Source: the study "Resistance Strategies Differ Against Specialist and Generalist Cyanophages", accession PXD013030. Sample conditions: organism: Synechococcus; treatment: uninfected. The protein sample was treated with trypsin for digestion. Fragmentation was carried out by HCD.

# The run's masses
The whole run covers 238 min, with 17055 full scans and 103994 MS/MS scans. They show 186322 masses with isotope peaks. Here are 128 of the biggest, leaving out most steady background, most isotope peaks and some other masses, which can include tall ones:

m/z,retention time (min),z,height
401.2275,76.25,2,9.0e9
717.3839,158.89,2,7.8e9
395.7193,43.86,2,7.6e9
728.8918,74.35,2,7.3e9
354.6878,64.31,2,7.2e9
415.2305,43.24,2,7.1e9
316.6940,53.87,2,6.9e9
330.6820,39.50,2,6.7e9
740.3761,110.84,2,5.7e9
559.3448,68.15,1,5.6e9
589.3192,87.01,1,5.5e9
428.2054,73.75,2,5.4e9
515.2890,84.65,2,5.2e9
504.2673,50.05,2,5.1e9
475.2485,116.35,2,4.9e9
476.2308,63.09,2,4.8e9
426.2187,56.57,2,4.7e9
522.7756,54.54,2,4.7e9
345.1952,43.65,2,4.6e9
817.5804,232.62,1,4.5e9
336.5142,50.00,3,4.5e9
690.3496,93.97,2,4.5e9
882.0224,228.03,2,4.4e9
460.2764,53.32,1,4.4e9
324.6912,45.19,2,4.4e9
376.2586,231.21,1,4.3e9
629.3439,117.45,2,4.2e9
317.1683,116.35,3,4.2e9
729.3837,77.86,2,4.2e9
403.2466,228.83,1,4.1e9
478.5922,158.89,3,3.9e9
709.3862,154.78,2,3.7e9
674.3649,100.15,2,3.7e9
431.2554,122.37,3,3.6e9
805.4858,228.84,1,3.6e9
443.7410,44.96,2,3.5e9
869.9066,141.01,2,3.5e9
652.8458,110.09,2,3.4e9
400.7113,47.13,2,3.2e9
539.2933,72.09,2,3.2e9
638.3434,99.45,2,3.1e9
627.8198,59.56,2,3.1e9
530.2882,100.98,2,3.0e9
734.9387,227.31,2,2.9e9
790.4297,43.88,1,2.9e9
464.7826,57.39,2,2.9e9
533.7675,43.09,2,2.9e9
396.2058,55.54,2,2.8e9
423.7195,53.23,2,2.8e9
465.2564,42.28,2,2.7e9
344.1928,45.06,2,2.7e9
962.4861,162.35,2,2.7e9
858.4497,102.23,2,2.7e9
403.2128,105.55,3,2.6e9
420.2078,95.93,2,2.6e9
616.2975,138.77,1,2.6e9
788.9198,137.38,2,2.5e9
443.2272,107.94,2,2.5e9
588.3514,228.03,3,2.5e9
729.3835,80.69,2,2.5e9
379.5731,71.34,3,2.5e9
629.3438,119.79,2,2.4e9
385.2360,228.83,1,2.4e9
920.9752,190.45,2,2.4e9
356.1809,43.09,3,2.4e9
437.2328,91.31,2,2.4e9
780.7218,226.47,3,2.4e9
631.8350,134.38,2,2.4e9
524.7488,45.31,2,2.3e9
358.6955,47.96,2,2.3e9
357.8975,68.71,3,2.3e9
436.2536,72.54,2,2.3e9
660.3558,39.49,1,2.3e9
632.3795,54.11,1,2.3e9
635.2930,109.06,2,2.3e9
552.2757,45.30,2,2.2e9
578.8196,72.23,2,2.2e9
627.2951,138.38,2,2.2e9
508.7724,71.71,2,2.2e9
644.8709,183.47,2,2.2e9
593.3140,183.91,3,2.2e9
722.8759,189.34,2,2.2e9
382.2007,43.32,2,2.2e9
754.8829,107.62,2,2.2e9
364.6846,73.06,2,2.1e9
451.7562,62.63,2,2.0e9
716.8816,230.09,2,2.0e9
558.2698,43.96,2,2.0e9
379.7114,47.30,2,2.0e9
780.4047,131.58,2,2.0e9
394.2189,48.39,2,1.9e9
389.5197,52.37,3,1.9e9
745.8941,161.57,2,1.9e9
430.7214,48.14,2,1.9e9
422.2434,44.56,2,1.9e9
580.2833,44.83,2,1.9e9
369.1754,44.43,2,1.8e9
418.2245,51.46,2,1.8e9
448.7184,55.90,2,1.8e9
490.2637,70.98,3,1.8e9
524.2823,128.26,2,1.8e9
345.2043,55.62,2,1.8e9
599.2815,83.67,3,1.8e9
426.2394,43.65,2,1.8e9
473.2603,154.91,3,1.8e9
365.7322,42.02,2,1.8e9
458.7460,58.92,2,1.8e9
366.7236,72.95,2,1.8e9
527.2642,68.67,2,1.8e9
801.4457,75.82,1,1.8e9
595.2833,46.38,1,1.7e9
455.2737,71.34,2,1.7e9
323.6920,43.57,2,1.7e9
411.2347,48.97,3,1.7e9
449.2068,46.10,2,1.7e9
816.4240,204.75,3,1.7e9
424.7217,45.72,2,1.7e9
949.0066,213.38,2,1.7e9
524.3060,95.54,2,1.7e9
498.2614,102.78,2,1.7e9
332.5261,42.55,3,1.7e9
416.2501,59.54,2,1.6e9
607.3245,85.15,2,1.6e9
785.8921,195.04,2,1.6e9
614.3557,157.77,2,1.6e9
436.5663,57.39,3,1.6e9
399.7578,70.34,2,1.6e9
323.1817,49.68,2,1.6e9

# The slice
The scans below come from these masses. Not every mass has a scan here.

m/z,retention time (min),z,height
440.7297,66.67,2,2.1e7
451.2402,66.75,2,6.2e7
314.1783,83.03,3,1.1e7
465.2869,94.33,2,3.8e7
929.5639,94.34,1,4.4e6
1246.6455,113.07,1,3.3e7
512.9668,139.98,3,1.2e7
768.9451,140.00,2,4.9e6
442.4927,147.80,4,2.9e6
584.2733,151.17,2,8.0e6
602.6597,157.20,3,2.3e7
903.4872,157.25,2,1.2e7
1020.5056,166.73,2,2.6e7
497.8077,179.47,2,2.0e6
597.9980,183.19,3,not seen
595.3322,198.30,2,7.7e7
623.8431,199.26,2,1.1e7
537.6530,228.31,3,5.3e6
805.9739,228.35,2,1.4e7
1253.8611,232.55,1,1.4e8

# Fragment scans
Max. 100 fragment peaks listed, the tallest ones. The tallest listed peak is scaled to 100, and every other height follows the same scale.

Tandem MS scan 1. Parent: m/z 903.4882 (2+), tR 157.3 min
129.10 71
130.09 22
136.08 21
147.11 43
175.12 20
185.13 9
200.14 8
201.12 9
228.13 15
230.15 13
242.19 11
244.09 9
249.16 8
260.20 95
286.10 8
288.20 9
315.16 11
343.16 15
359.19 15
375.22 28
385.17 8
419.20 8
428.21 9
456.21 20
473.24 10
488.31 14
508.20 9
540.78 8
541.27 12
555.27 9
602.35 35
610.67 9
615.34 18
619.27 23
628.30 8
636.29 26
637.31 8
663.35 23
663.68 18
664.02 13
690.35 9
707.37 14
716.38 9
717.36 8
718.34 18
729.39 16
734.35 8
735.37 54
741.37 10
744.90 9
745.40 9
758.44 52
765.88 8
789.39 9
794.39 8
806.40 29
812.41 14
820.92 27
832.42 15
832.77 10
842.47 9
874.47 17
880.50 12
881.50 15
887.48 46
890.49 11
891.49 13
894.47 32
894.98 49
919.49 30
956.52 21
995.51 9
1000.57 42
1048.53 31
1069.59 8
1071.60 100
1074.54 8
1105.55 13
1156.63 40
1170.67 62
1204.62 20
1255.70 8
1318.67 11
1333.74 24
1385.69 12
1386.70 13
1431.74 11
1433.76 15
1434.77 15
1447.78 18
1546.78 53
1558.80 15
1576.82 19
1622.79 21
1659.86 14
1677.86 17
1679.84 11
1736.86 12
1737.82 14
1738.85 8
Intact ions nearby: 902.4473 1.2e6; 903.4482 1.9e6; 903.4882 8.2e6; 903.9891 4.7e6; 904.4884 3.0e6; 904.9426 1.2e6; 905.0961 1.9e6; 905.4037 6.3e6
Matched peaks:
m/z 129.10: y1-H2O
m/z 130.09: y1-NH3
m/z 136.08: immonium Y
m/z 147.11: y1
m/z 185.13: int. AL
m/z 200.14: int. NL-CO
m/z 228.13: int. NL
m/z 230.15: b2
m/z 242.19: y2-H2O
m/z 244.09: int. EN
m/z 260.20: y2
m/z 343.16: int. NLD
m/z 359.19: b3
m/z 375.22: y3
m/z 456.21: b4-NH3
m/z 473.24: b4
m/z 488.31: y4
m/z 508.20: int. TENY
m/z 602.35: y5
m/z 619.27: b5-NH3
m/z 636.29: b5
m/z 707.37: b13-H2O 2+
m/z 716.38: b13 2+
m/z 717.36: b6-H2O
m/z 718.34: b6-NH3
m/z 735.37: b6
m/z 758.44: y7
m/z 806.40: b7
m/z 887.48: y8
m/z 891.49: a8
m/z 894.47: precursor-H2O 2+
m/z 894.98: precursor-NH3 2+
m/z 919.49: b8
m/z 1000.57: y9
m/z 1048.53: b9
m/z 1071.60: y10
m/z 1105.55: b10
m/z 1170.67: y11
m/z 1204.62: b11
m/z 1318.67: b12
m/z 1333.74: y12
m/z 1431.74: b13
m/z 1447.78: y13
m/z 1546.78: b14
m/z 1558.80: y14-H2O
m/z 1576.82: y14
m/z 1659.86: b15
m/z 1677.86: y15
Peptide call: KTENYVALEGVNLDIK 99%
Further peaks fit a co-eluting peptide: SGYDQVSININPETIR, 2+, precursor 903.45. Ions: y1 175.12, y2 288.20, y5 615.34, y6 729.39, y7 842.47, y8 956.52, y9 1069.59, y10 1156.63, y11 1255.70

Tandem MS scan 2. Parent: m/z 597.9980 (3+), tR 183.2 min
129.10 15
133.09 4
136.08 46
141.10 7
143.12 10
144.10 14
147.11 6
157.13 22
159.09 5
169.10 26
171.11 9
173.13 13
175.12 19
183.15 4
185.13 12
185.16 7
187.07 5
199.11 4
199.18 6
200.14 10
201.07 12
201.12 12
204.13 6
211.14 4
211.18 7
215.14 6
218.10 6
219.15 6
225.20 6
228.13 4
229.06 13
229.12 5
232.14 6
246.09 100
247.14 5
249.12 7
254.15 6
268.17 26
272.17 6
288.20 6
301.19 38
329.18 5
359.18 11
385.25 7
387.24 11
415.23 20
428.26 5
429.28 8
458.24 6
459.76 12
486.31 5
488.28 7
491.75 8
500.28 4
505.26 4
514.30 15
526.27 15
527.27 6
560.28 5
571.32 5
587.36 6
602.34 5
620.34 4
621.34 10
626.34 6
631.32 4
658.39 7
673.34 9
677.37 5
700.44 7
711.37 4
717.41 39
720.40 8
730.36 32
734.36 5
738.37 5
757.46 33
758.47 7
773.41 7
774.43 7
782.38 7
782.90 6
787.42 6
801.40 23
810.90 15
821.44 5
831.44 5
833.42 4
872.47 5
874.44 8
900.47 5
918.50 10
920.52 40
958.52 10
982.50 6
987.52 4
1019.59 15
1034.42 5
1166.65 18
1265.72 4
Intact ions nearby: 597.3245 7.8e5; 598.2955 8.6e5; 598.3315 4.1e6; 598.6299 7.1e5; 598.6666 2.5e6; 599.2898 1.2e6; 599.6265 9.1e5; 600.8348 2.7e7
Matched peaks:
m/z 129.10: y1-H2O
m/z 136.08: immonium Y
m/z 147.11: y1
m/z 204.13: y2
m/z 218.10: a2
m/z 229.06: b2-NH3
m/z 246.09: b2
m/z 268.17: int. PAV
m/z 301.19: y3
m/z 329.18: int. GGTI
m/z 359.18: b3
m/z 415.23: int. PAVF
m/z 429.28: y4
m/z 514.30: int. PAVFV
m/z 527.27: b5
m/z 626.34: b6
m/z 677.37: int. PAVFVY
m/z 700.44: y7
m/z 717.41: y14 2+
m/z 757.46: y8
m/z 773.41: b7
m/z 872.47: b8
m/z 920.52: y9
m/z 1019.59: y10
m/z 1166.65: y11
m/z 1265.72: y12
Peptide call: MNIPAVFVYGGTIKPGK 99%

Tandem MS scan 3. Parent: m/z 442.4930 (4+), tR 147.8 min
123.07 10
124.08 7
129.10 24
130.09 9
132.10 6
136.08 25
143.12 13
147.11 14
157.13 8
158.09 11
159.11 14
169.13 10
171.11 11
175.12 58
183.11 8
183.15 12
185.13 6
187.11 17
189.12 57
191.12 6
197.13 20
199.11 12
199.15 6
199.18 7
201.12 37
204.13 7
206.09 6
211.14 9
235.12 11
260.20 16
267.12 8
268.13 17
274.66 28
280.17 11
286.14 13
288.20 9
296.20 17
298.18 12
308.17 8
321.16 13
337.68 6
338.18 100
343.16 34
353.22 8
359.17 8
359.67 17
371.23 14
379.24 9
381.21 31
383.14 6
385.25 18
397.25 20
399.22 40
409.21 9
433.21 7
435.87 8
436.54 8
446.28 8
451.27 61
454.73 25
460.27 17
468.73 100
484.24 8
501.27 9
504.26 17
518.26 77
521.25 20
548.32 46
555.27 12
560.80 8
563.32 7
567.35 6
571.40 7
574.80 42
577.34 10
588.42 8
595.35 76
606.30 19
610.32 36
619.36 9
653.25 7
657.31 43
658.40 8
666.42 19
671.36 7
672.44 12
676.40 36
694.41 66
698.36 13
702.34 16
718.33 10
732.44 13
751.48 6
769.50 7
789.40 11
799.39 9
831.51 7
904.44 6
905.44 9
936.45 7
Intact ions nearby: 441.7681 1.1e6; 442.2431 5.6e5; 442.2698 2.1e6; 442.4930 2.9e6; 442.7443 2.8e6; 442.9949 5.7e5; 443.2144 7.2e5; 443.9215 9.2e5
Matched peaks:
m/z 136.08: immonium Y
m/z 158.09: y1-NH3
m/z 175.12: y1
m/z 191.12: a2
m/z 274.66: y4 2+
m/z 321.16: y2-NH3
m/z 338.18: y2
m/z 451.27: y3
m/z 468.73: b8 2+
m/z 518.26: b9 2+
m/z 548.32: y4
m/z 555.27: b5
m/z 574.80: b10 2+
m/z 610.32: b11 2+
m/z 619.36: y5
m/z 702.34: b6
m/z 732.44: y6
m/z 799.39: b7
m/z 831.51: y7
m/z 936.45: b8
Peptide call: AFHQAFPHVIAPLYR 99%

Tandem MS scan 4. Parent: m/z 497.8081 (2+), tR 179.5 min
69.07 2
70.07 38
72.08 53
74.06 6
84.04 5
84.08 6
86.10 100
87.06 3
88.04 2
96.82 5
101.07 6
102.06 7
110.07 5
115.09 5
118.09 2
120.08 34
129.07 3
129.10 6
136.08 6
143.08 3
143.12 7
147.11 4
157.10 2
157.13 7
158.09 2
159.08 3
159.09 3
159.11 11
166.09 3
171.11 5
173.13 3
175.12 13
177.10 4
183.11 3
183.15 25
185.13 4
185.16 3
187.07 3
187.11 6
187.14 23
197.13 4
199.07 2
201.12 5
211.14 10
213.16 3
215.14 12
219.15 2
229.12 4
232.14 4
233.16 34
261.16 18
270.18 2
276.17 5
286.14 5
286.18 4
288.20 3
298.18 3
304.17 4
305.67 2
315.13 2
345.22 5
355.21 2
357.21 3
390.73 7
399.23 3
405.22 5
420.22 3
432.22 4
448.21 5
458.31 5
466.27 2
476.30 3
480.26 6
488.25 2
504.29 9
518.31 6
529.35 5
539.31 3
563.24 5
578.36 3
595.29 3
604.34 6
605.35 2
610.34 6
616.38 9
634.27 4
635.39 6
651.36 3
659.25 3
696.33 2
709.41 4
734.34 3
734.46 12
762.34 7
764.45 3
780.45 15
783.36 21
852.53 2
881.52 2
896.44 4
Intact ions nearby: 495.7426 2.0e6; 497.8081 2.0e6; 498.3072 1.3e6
Matched peaks:
m/z 70.07: immonium P
m/z 72.08: immonium V
m/z 86.10: immonium L/I
m/z 110.07: immonium H
m/z 118.09: y1
m/z 120.08: immonium F
m/z 129.10: int. VG-CO
m/z 157.10: int. VG
m/z 213.16: y2-H2O
m/z 233.16: a2
m/z 261.16: b2
m/z 304.17: int. FVG
m/z 405.22: int. GPHL
m/z 578.36: y5
m/z 635.39: y6
m/z 651.36: b6
m/z 734.46: y7
m/z 764.45: b7
m/z 881.52: y8
Peptide call: LFVGPHLLV 90%

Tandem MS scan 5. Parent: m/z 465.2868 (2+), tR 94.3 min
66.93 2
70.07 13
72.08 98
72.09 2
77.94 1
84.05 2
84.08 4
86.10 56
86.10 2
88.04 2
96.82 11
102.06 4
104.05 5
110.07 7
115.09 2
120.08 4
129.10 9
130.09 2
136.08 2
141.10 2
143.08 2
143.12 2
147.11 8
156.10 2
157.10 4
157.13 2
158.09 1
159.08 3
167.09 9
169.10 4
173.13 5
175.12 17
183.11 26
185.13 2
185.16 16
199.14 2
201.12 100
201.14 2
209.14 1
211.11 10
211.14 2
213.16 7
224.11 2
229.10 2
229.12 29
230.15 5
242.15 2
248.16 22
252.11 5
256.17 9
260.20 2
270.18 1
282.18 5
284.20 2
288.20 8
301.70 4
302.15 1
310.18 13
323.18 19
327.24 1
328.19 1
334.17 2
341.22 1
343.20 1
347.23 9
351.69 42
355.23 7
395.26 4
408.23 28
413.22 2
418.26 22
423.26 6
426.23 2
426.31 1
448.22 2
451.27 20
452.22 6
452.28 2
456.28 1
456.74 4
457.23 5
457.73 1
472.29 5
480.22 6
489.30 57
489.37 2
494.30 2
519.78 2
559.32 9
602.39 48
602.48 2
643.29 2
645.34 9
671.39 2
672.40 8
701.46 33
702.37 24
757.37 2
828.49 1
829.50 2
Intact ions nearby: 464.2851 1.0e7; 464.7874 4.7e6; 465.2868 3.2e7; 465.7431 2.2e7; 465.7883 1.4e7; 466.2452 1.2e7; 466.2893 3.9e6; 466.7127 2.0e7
Matched peaks:
m/z 72.08: immonium V
m/z 84.05: immonium E-H2O
m/z 84.08: immonium K-NH3
m/z 86.10: immonium L/I
m/z 102.06: a1
m/z 115.09: int. AA-CO
m/z 129.10: y1-H2O
m/z 130.09: y1-NH3
m/z 143.08: int. AA
m/z 147.11: y1
m/z 157.13: int. LA-CO
m/z 185.13: int. LA
m/z 185.16: int. VL-CO
m/z 199.14: int. VV
m/z 201.12: a2
m/z 211.11: b2-H2O
m/z 213.16: int. VL
m/z 229.12: b2
m/z 230.15: y2-H2O
m/z 242.15: int. AAV
m/z 248.16: y2
m/z 256.17: int. LAA
m/z 284.20: int. VLA
m/z 301.70: y6 2+
m/z 310.18: b3-H2O
m/z 328.19: b3
m/z 343.20: int. AAVT
m/z 347.23: y3
m/z 355.23: int. VLAA
m/z 418.26: y4
m/z 423.26: b4-H2O
m/z 456.28: precursor-H2O 2+
m/z 489.30: y5
m/z 494.30: b5-H2O
m/z 602.39: y6
m/z 701.46: y7
Peptide call: EVVLAAVTK 99%

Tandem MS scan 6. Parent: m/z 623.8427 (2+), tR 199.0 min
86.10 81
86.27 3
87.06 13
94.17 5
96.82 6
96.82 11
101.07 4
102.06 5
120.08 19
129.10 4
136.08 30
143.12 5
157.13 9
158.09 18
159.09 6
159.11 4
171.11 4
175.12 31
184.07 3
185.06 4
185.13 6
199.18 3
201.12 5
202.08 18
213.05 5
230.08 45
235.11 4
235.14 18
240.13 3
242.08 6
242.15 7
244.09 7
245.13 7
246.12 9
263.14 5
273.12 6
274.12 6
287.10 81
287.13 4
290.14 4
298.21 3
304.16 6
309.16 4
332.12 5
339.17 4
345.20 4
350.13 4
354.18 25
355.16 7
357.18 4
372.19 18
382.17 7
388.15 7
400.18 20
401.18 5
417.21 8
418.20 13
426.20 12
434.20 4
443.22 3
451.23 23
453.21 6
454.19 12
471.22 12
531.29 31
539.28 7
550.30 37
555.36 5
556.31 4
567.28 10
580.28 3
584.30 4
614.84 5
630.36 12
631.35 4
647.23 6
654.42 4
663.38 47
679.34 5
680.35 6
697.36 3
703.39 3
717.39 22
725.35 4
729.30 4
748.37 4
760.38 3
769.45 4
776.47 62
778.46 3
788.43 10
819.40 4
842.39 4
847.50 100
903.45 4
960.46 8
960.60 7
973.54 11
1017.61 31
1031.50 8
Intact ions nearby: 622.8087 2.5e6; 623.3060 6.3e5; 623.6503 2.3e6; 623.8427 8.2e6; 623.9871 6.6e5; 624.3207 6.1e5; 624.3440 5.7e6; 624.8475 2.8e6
Matched peaks:
m/z 86.10: immonium L/I
m/z 102.06: immonium E
m/z 120.08: immonium F
m/z 143.12: int. GL-CO
m/z 157.13: int. LA-CO
m/z 158.09: y1-NH3
m/z 171.11: int. GL
m/z 175.12: y1
m/z 185.13: int. LA
m/z 202.08: a2
m/z 230.08: b2
m/z 242.15: int. GLA
m/z 287.10: b3
m/z 287.13: y2-NH3
m/z 298.21: int. LAL
m/z 304.16: y2
m/z 372.19: a4
m/z 382.17: b4-H2O
m/z 400.18: b4
m/z 434.20: y3-NH3
m/z 443.22: a5
m/z 451.23: y3
m/z 453.21: b5-H2O
m/z 471.22: b5
m/z 550.30: y4
m/z 614.84: precursor-H2O 2+
m/z 663.38: y5
m/z 776.47: y6
m/z 847.50: y7
m/z 1017.61: y9
Peptide call: GD[Carbamidomethyl]GLALLVFER 35%; [Carbamidomethyl]-GDGLALLVFER 30%
Positional isomers that this scan does not fully resolve.

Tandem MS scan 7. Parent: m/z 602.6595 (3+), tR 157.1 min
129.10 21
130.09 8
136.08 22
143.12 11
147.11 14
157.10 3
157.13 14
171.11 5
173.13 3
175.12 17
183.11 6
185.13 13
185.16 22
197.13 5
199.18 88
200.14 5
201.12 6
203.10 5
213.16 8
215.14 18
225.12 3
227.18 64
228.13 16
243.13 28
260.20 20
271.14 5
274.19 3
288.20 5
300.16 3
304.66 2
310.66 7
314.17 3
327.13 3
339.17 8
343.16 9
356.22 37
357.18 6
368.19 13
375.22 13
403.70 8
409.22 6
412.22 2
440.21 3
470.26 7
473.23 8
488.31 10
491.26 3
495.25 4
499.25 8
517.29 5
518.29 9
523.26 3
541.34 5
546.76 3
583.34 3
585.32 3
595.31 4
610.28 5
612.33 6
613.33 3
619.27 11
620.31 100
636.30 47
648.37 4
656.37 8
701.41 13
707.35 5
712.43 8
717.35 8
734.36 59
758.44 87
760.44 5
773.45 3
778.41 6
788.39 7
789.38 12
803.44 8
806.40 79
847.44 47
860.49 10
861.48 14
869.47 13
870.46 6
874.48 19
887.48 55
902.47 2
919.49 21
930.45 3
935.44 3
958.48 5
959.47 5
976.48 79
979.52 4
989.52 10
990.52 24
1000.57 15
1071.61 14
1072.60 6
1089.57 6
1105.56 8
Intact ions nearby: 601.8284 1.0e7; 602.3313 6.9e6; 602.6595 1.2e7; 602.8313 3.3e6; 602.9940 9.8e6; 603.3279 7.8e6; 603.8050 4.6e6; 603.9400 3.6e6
The same neutral mass as scan 1, at another charge and at about the same time. Recurring here: that scan's y1, y2, y3, y4, y7, y8, y9 and y10.
Matched peaks:
m/z 129.10: y1-H2O
m/z 130.09: y1-NH3
m/z 136.08: immonium Y
m/z 147.11: y1
m/z 260.20: y2
m/z 271.14: int. GVN
m/z 300.16: int. LEG
m/z 314.17: int. ALE
m/z 343.16: int. NLD
m/z 368.19: b6 2+
m/z 375.22: y3
m/z 403.70: b7 2+
m/z 473.23: b4
m/z 488.31: y4
m/z 585.32: y5-NH3
m/z 619.27: b5-NH3
m/z 636.30: b5
m/z 701.41: y6
m/z 758.44: y7
m/z 778.41: a7
m/z 788.39: b7-H2O
m/z 789.38: b7-NH3
m/z 806.40: b7
m/z 869.47: y8-H2O
m/z 870.46: y8-NH3
m/z 887.48: y8
m/z 919.49: b8
m/z 1000.57: y9
m/z 1071.61: y10
m/z 1105.56: b10
Peptide call: KTENYVALEGVNLDIK 99%
Further peaks fit a co-eluting peptide: LLELNPNSFR, 2+, precursor 601.83. Ions: y1 175.12, b2 227.18, b3 356.22, y3 409.22, y4 523.26, b5 583.34, y5 620.31, y6 734.36, y7 847.44, y8 976.48, y9 1089.57

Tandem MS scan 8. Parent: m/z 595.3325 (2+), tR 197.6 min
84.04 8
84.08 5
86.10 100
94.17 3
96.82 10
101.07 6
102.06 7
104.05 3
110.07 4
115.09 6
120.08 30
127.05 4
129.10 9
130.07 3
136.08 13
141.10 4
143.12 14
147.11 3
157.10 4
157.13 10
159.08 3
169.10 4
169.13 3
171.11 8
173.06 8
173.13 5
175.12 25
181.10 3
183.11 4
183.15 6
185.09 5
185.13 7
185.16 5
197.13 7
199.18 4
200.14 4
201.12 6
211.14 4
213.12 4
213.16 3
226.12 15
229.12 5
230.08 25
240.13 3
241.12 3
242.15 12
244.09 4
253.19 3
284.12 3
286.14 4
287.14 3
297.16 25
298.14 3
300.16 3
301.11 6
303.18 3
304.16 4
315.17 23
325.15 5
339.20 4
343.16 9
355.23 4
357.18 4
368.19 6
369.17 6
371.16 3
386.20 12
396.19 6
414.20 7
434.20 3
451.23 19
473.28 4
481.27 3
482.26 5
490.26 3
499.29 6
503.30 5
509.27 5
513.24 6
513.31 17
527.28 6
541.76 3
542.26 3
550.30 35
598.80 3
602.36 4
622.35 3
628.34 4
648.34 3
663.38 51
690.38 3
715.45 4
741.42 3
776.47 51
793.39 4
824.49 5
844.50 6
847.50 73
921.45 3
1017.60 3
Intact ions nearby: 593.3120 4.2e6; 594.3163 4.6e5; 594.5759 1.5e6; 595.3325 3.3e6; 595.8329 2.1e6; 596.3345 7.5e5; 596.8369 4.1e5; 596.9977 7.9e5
Matched peaks:
m/z 84.04: immonium E-H2O
m/z 86.10: immonium L/I
m/z 102.06: immonium E
m/z 120.08: immonium F
m/z 143.12: int. GL-CO
m/z 157.13: int. LA-CO
m/z 171.11: int. GL
m/z 173.06: b2
m/z 175.12: y1
m/z 185.13: int. LA
m/z 185.16: int. LV-CO
m/z 213.16: int. LV
m/z 230.08: b3
m/z 242.15: int. GLA
m/z 286.14: int. DGL
m/z 287.14: y2-NH3
m/z 304.16: y2
m/z 315.17: a4
m/z 325.15: b4-H2O
m/z 343.16: b4
m/z 355.23: int. GLAL
m/z 357.18: int. DGLA
m/z 386.20: a5
m/z 396.19: b5-H2O
m/z 414.20: b5
m/z 434.20: y3-NH3
m/z 451.23: y3
m/z 499.29: a6
m/z 509.27: b6-H2O
m/z 527.28: b6
m/z 550.30: y4
m/z 622.35: b7-H2O
m/z 663.38: y5
m/z 776.47: y6
m/z 847.50: y7
m/z 1017.60: y9
Peptide call: GDGLALLVFER 99%

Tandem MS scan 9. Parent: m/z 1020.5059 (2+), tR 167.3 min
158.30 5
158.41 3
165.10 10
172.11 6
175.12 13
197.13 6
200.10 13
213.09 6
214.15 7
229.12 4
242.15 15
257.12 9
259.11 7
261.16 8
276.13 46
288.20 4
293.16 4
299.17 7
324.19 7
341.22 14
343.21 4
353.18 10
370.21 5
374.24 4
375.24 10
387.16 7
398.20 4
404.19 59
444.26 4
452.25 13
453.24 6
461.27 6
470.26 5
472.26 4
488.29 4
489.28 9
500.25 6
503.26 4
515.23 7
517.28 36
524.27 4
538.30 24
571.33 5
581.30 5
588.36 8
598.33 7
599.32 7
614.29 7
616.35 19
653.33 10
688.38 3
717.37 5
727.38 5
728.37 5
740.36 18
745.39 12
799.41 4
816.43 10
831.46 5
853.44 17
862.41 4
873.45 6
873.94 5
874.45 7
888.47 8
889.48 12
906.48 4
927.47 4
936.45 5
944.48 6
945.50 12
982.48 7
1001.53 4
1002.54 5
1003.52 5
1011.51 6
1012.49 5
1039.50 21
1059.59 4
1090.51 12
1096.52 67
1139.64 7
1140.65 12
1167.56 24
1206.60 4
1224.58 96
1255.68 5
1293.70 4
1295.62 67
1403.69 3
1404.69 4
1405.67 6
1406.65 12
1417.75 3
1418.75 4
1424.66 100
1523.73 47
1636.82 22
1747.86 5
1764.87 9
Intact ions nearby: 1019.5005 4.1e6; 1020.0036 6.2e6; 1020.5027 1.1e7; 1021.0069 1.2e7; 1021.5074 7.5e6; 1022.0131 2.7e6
Matched peaks:
m/z 175.12: y1
m/z 200.10: int. AGA
m/z 214.15: int. QL-CO
m/z 229.12: int. VE
m/z 242.15: int. QL
m/z 257.12: int. QQ
m/z 259.11: b2-NH3
m/z 276.13: b2
m/z 288.20: y2
m/z 341.22: int. QLV
m/z 370.21: int. QQL
m/z 387.16: b3-NH3
m/z 404.19: b3
m/z 470.26: int. QLVE
m/z 489.28: a4
m/z 500.25: b4-NH3
m/z 517.28: b4
m/z 538.30: y4
m/z 598.33: b5-H2O
m/z 599.32: b5-NH3
m/z 616.35: b5
m/z 653.33: y5
m/z 727.38: b6-H2O
m/z 728.37: b6-NH3
m/z 740.36: y6
m/z 745.39: b6
m/z 816.43: b7
m/z 853.44: y7
m/z 873.45: b8
m/z 873.94: y17-H2O 2+
m/z 944.48: b9
m/z 982.48: y8
m/z 1011.51: precursor-H2O 2+
m/z 1039.50: y9
m/z 1096.52: y10
m/z 1167.56: y11
m/z 1224.58: y12
m/z 1295.62: y13
m/z 1406.65: y14-H2O
m/z 1424.66: y14
m/z 1523.73: y15
m/z 1636.82: y16
m/z 1747.86: y17-NH3
m/z 1764.87: y17
Peptide call: FQQLVEAGAGGELSDYSLR 99%

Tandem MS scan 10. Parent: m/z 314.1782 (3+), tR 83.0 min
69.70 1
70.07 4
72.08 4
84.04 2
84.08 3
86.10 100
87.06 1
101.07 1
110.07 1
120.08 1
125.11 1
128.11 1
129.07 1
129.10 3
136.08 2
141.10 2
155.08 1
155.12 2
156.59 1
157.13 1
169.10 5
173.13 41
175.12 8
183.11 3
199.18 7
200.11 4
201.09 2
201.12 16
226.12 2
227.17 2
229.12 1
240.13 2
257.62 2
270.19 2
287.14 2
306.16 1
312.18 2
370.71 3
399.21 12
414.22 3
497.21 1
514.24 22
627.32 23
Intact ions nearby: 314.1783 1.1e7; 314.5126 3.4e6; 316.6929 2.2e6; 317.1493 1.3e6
Matched peaks:
m/z 86.10: immonium L/I
m/z 110.07: immonium H
m/z 156.59: y2 2+
m/z 173.13: a2
m/z 175.12: y1
m/z 183.11: b2-H2O
m/z 199.18: int. LL-CO
m/z 200.11: y3 2+
m/z 201.12: b2
m/z 227.17: int. LL
m/z 229.12: int. LD
m/z 257.62: y4 2+
m/z 312.18: y2
m/z 370.71: y6 2+
m/z 399.21: y3
m/z 414.22: y7 2+
m/z 497.21: y4-NH3
m/z 514.24: y4
m/z 627.32: y5
Peptide call: LSLLDSHR 99%

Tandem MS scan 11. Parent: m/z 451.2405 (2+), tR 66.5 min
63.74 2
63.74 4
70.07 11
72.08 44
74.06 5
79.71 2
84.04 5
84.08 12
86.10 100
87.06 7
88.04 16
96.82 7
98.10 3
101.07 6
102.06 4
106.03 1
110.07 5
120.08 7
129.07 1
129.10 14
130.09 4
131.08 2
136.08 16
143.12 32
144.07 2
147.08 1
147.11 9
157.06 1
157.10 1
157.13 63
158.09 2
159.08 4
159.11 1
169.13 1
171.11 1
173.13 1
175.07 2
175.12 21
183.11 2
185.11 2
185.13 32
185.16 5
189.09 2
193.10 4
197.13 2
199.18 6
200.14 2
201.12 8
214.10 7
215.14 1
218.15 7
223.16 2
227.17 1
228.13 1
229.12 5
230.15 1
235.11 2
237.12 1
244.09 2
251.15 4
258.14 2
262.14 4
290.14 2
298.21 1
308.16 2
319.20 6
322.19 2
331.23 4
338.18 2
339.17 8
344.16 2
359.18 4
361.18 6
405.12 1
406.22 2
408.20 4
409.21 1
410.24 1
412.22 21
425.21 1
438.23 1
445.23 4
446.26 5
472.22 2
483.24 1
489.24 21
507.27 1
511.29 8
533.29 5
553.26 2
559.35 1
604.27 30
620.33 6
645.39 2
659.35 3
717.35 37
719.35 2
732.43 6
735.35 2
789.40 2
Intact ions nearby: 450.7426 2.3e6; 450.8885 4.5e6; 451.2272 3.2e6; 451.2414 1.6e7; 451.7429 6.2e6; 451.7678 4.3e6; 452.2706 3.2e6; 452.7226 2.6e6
Matched peaks:
m/z 84.04: immonium Q-NH3
m/z 86.10: immonium L/I
m/z 88.04: immonium D
m/z 101.07: immonium Q
m/z 157.13: a2
m/z 158.09: y1-NH3
m/z 175.12: y1
m/z 185.13: b2
m/z 199.18: int. LL-CO
m/z 201.12: int. LD-CO
m/z 227.17: int. LL
m/z 229.12: int. LD
m/z 244.09: int. DQ
m/z 290.14: y2
m/z 298.21: b3
m/z 344.16: y3-NH3
m/z 359.18: y6 2+
m/z 361.18: y3
m/z 472.22: y4-NH3
m/z 489.24: y4
m/z 604.27: y5
m/z 717.35: y6
Peptide call: ALLDQADR 99%

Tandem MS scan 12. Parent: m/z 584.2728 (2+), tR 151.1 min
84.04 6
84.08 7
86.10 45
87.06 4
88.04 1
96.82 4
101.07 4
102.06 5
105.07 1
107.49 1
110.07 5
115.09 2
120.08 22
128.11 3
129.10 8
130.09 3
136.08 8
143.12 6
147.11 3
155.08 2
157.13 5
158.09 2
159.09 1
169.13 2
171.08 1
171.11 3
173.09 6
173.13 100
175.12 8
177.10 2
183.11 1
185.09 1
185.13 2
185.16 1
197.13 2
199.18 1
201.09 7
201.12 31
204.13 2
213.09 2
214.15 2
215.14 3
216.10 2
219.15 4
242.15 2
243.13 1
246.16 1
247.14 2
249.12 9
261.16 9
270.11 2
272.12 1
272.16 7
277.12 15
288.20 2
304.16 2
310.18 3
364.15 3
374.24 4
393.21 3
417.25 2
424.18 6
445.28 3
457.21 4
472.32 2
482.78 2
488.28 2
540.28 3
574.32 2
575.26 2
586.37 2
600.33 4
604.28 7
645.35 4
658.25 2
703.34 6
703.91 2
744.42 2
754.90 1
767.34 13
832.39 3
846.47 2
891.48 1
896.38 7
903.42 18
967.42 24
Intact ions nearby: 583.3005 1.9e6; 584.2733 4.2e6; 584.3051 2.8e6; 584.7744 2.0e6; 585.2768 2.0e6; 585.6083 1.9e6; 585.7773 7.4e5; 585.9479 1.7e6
Matched peaks:
m/z 84.04: immonium E-H2O
m/z 84.08: immonium K-NH3
m/z 86.10: immonium L/I
m/z 102.06: immonium E
m/z 120.08: immonium F
m/z 129.10: y1-H2O
m/z 130.09: y1-NH3
m/z 136.08: immonium Y
m/z 147.11: y1
m/z 157.13: int. IA-CO
m/z 173.09: int. AE-CO
m/z 173.13: a2
m/z 183.11: b2-H2O
m/z 185.13: int. IA
m/z 201.09: int. AE
m/z 201.12: b2
m/z 272.16: b3
m/z 310.18: y2
m/z 364.15: int. AEY
m/z 393.21: y3-CH4SO
m/z 457.21: y3
m/z 540.28: y4-CH4SO
m/z 575.26: precursor-H2O 2+
m/z 604.28: y4
m/z 703.34: y5-CH4SO
m/z 767.34: y5
m/z 832.39: y6-CH4SO
m/z 896.38: y6
m/z 903.42: y7-CH4SO
m/z 967.42: y7
Peptide call: SIAEYFM[Oxidation]YK 99%

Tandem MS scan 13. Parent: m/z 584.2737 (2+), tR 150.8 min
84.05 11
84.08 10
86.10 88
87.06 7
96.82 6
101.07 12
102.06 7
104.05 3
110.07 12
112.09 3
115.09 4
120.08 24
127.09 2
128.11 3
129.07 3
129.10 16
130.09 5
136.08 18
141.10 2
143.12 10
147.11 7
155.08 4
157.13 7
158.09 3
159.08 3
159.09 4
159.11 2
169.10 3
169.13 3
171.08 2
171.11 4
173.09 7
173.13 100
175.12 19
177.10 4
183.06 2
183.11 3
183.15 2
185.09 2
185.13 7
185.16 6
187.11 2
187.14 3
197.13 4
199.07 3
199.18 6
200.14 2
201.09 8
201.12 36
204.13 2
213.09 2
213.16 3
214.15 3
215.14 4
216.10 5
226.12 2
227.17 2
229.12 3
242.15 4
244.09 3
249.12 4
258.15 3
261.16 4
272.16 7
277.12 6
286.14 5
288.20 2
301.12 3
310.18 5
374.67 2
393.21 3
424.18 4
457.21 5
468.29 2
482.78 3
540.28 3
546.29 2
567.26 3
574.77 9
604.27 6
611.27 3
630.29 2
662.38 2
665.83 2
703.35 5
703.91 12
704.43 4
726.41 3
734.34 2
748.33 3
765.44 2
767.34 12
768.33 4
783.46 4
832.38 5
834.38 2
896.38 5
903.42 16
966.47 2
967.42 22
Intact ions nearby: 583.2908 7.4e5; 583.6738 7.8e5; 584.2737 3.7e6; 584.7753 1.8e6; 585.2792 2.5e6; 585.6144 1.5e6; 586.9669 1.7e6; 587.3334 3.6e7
Same precursor as scan 12 and at about the same time. The peaks in common include that scan's b3, y1, y2, y3, y4, y5, y6 and y7.
Matched peaks:
m/z 84.05: immonium E-H2O
m/z 84.08: immonium K-NH3
m/z 86.10: immonium L/I
m/z 102.06: immonium E
m/z 104.05: immonium M
m/z 120.08: immonium F
m/z 129.10: y1-H2O
m/z 130.09: y1-NH3
m/z 136.08: immonium Y
m/z 147.11: y1
m/z 157.13: int. IA-CO
m/z 173.09: int. AE-CO
m/z 173.13: a2
m/z 183.11: b2-H2O
m/z 185.13: int. IA
m/z 201.09: int. AE
m/z 201.12: b2
m/z 272.16: b3
m/z 310.18: y2
m/z 393.21: y3-CH4SO
m/z 457.21: y3
m/z 540.28: y4-CH4SO
m/z 604.27: y4
m/z 703.35: y5-CH4SO
m/z 767.34: y5
m/z 832.38: y6-CH4SO
m/z 896.38: y6
m/z 903.42: y7-CH4SO
m/z 967.42: y7
Peptide call: SIAEYFM[Oxidation]YK 99%

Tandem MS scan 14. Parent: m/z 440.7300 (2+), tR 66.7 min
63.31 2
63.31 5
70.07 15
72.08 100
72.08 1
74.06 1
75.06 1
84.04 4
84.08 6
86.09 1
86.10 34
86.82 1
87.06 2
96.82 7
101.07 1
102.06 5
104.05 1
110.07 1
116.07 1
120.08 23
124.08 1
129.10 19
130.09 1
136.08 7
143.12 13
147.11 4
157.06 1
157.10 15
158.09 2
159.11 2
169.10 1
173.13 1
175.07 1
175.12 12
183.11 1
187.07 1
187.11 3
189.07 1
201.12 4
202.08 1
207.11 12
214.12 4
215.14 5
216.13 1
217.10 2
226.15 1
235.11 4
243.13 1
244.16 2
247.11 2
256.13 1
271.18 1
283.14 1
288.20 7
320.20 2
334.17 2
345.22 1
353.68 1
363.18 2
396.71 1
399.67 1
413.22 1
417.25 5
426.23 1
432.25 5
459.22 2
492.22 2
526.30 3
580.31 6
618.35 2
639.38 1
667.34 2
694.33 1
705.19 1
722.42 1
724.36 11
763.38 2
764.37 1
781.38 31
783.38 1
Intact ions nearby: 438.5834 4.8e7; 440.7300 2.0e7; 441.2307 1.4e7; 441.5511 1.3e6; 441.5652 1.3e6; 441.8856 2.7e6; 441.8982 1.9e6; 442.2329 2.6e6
Matched peaks:
m/z 72.08: immonium V
m/z 84.04: immonium E-H2O
m/z 86.10: immonium L/I
m/z 102.06: immonium E
m/z 129.10: a2
m/z 136.08: immonium Y
m/z 157.10: b2
m/z 158.09: y1-NH3
m/z 175.12: y1
m/z 202.08: int. GGS
m/z 214.12: b3
m/z 215.14: int. EL-CO
m/z 243.13: int. EL
m/z 271.18: y2-NH3
m/z 283.14: b4-H2O
m/z 288.20: y2
m/z 334.17: y5 2+
m/z 353.68: y6-H2O 2+
m/z 417.25: y3
m/z 580.31: y4
m/z 667.34: y5
m/z 724.36: y6
m/z 763.38: y7-H2O
m/z 781.38: y7
Peptide call: VGGSYELR 99%

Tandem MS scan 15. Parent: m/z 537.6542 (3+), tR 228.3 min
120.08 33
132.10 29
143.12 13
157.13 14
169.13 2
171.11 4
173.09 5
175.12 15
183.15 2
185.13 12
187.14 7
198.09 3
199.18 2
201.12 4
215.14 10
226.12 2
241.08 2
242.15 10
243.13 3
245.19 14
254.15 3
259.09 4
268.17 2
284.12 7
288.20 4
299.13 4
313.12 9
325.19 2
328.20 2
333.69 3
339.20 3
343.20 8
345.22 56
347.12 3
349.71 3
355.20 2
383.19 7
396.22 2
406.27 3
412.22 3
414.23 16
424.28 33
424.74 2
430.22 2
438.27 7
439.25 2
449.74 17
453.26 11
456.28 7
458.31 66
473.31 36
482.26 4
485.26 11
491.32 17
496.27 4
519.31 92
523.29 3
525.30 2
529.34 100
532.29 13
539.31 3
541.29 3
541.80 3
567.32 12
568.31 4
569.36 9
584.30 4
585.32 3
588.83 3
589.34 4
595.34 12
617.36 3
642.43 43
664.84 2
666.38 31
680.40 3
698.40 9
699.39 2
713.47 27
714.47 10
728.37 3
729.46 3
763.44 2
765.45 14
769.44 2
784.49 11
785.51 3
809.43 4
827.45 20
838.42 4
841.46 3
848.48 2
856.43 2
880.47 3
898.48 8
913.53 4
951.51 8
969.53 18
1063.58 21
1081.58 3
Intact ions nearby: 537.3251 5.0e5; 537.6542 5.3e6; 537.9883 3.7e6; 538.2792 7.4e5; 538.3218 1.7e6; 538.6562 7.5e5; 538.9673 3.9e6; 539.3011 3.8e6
Matched peaks:
m/z 143.12: int. LG-CO
m/z 157.13: int. AL-CO
m/z 171.11: int. LG
m/z 175.12: y1
m/z 185.13: int. AL
m/z 187.14: int. TL-CO
m/z 215.14: int. TL
m/z 241.08: int. EE-H2O
m/z 242.15: b2
m/z 243.13: int. LE
m/z 259.09: int. EE
m/z 288.20: y2
m/z 325.19: b3-H2O
m/z 328.20: y3-NH3
m/z 343.20: b3
m/z 345.22: y3
m/z 438.27: b4-H2O
m/z 439.25: b4-NH3
m/z 456.28: b4
m/z 458.31: y4
m/z 485.26: int. LLEE
m/z 529.34: y5
m/z 569.36: b5
m/z 642.43: y6
m/z 680.40: b6-H2O
m/z 698.40: b6
m/z 713.47: y7
m/z 784.49: y8
m/z 809.43: b7-H2O
m/z 827.45: b7
m/z 880.47: b8-H2O
m/z 898.48: b8
m/z 913.53: y9
m/z 951.51: b9-H2O
m/z 969.53: b9
Peptide call: IQTLLEEAALALGLR 99%

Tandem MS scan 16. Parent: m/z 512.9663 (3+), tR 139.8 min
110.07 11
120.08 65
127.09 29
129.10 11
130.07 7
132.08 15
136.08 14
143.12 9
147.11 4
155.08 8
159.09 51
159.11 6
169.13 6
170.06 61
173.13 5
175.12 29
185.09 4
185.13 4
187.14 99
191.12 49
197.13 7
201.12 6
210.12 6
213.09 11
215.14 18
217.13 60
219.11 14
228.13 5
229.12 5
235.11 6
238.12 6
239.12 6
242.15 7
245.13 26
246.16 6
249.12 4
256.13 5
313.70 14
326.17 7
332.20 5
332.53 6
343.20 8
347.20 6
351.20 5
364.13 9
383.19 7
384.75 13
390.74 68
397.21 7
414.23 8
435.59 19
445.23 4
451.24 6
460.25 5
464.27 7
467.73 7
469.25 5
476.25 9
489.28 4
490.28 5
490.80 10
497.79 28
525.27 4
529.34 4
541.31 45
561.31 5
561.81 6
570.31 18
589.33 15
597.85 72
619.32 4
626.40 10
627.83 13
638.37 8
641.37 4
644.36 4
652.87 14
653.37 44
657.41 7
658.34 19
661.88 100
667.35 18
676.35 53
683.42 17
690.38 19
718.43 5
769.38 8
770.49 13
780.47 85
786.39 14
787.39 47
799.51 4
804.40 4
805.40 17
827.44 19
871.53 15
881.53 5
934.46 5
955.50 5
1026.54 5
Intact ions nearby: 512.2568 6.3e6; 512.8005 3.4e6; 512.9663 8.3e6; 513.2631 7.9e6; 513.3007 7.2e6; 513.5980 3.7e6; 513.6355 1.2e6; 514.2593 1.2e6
Matched peaks:
m/z 175.12: y1
m/z 187.14: a2
m/z 197.13: b2-H2O
m/z 215.14: b2
m/z 326.17: b3-NH3
m/z 343.20: b3
m/z 384.75: y6 2+
m/z 489.28: y8-NH3 2+
m/z 497.79: y8 2+
m/z 541.31: y9 2+
m/z 589.33: y10-NH3 2+
m/z 597.85: y10 2+
m/z 638.37: y5-NH3
m/z 652.87: y11-H2O 2+
m/z 653.37: y11-NH3 2+
m/z 661.88: y11 2+
m/z 718.43: y12 2+
Peptide call: TLQLSPELPLNRR 99%
Further peaks fit a co-eluting peptide: WPDLAQHTLEATR, 3+, precursor 513.26. Ions: y3 347.20, y4 476.25, y6 690.38, y7 827.44, y8 955.50, y9 1026.54

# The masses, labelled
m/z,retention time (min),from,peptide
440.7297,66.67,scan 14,VGGSYELR
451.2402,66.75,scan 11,ALLDQADR
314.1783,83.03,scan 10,LSLLDSHR
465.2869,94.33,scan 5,EVVLAAVTK
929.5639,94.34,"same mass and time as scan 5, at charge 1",EVVLAAVTK
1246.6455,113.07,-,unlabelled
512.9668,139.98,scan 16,TLQLSPELPLNRR
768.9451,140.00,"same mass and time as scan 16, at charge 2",TLQLSPELPLNRR
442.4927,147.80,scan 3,AFHQAFPHVIAPLYR
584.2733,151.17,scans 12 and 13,SIAEYFM[Oxidation]YK
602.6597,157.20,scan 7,KTENYVALEGVNLDIK
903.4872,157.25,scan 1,KTENYVALEGVNLDIK
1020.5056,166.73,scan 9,FQQLVEAGAGGELSDYSLR
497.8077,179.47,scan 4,LFVGPHLLV
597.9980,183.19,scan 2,MNIPAVFVYGGTIKPGK
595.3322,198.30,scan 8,GDGLALLVFER
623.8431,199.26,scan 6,GD[Carbamidomethyl]GLALLVFER (only a guess)
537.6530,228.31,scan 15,IQTLLEEAALALGLR
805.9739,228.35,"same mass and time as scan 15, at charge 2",IQTLLEEAALALGLR
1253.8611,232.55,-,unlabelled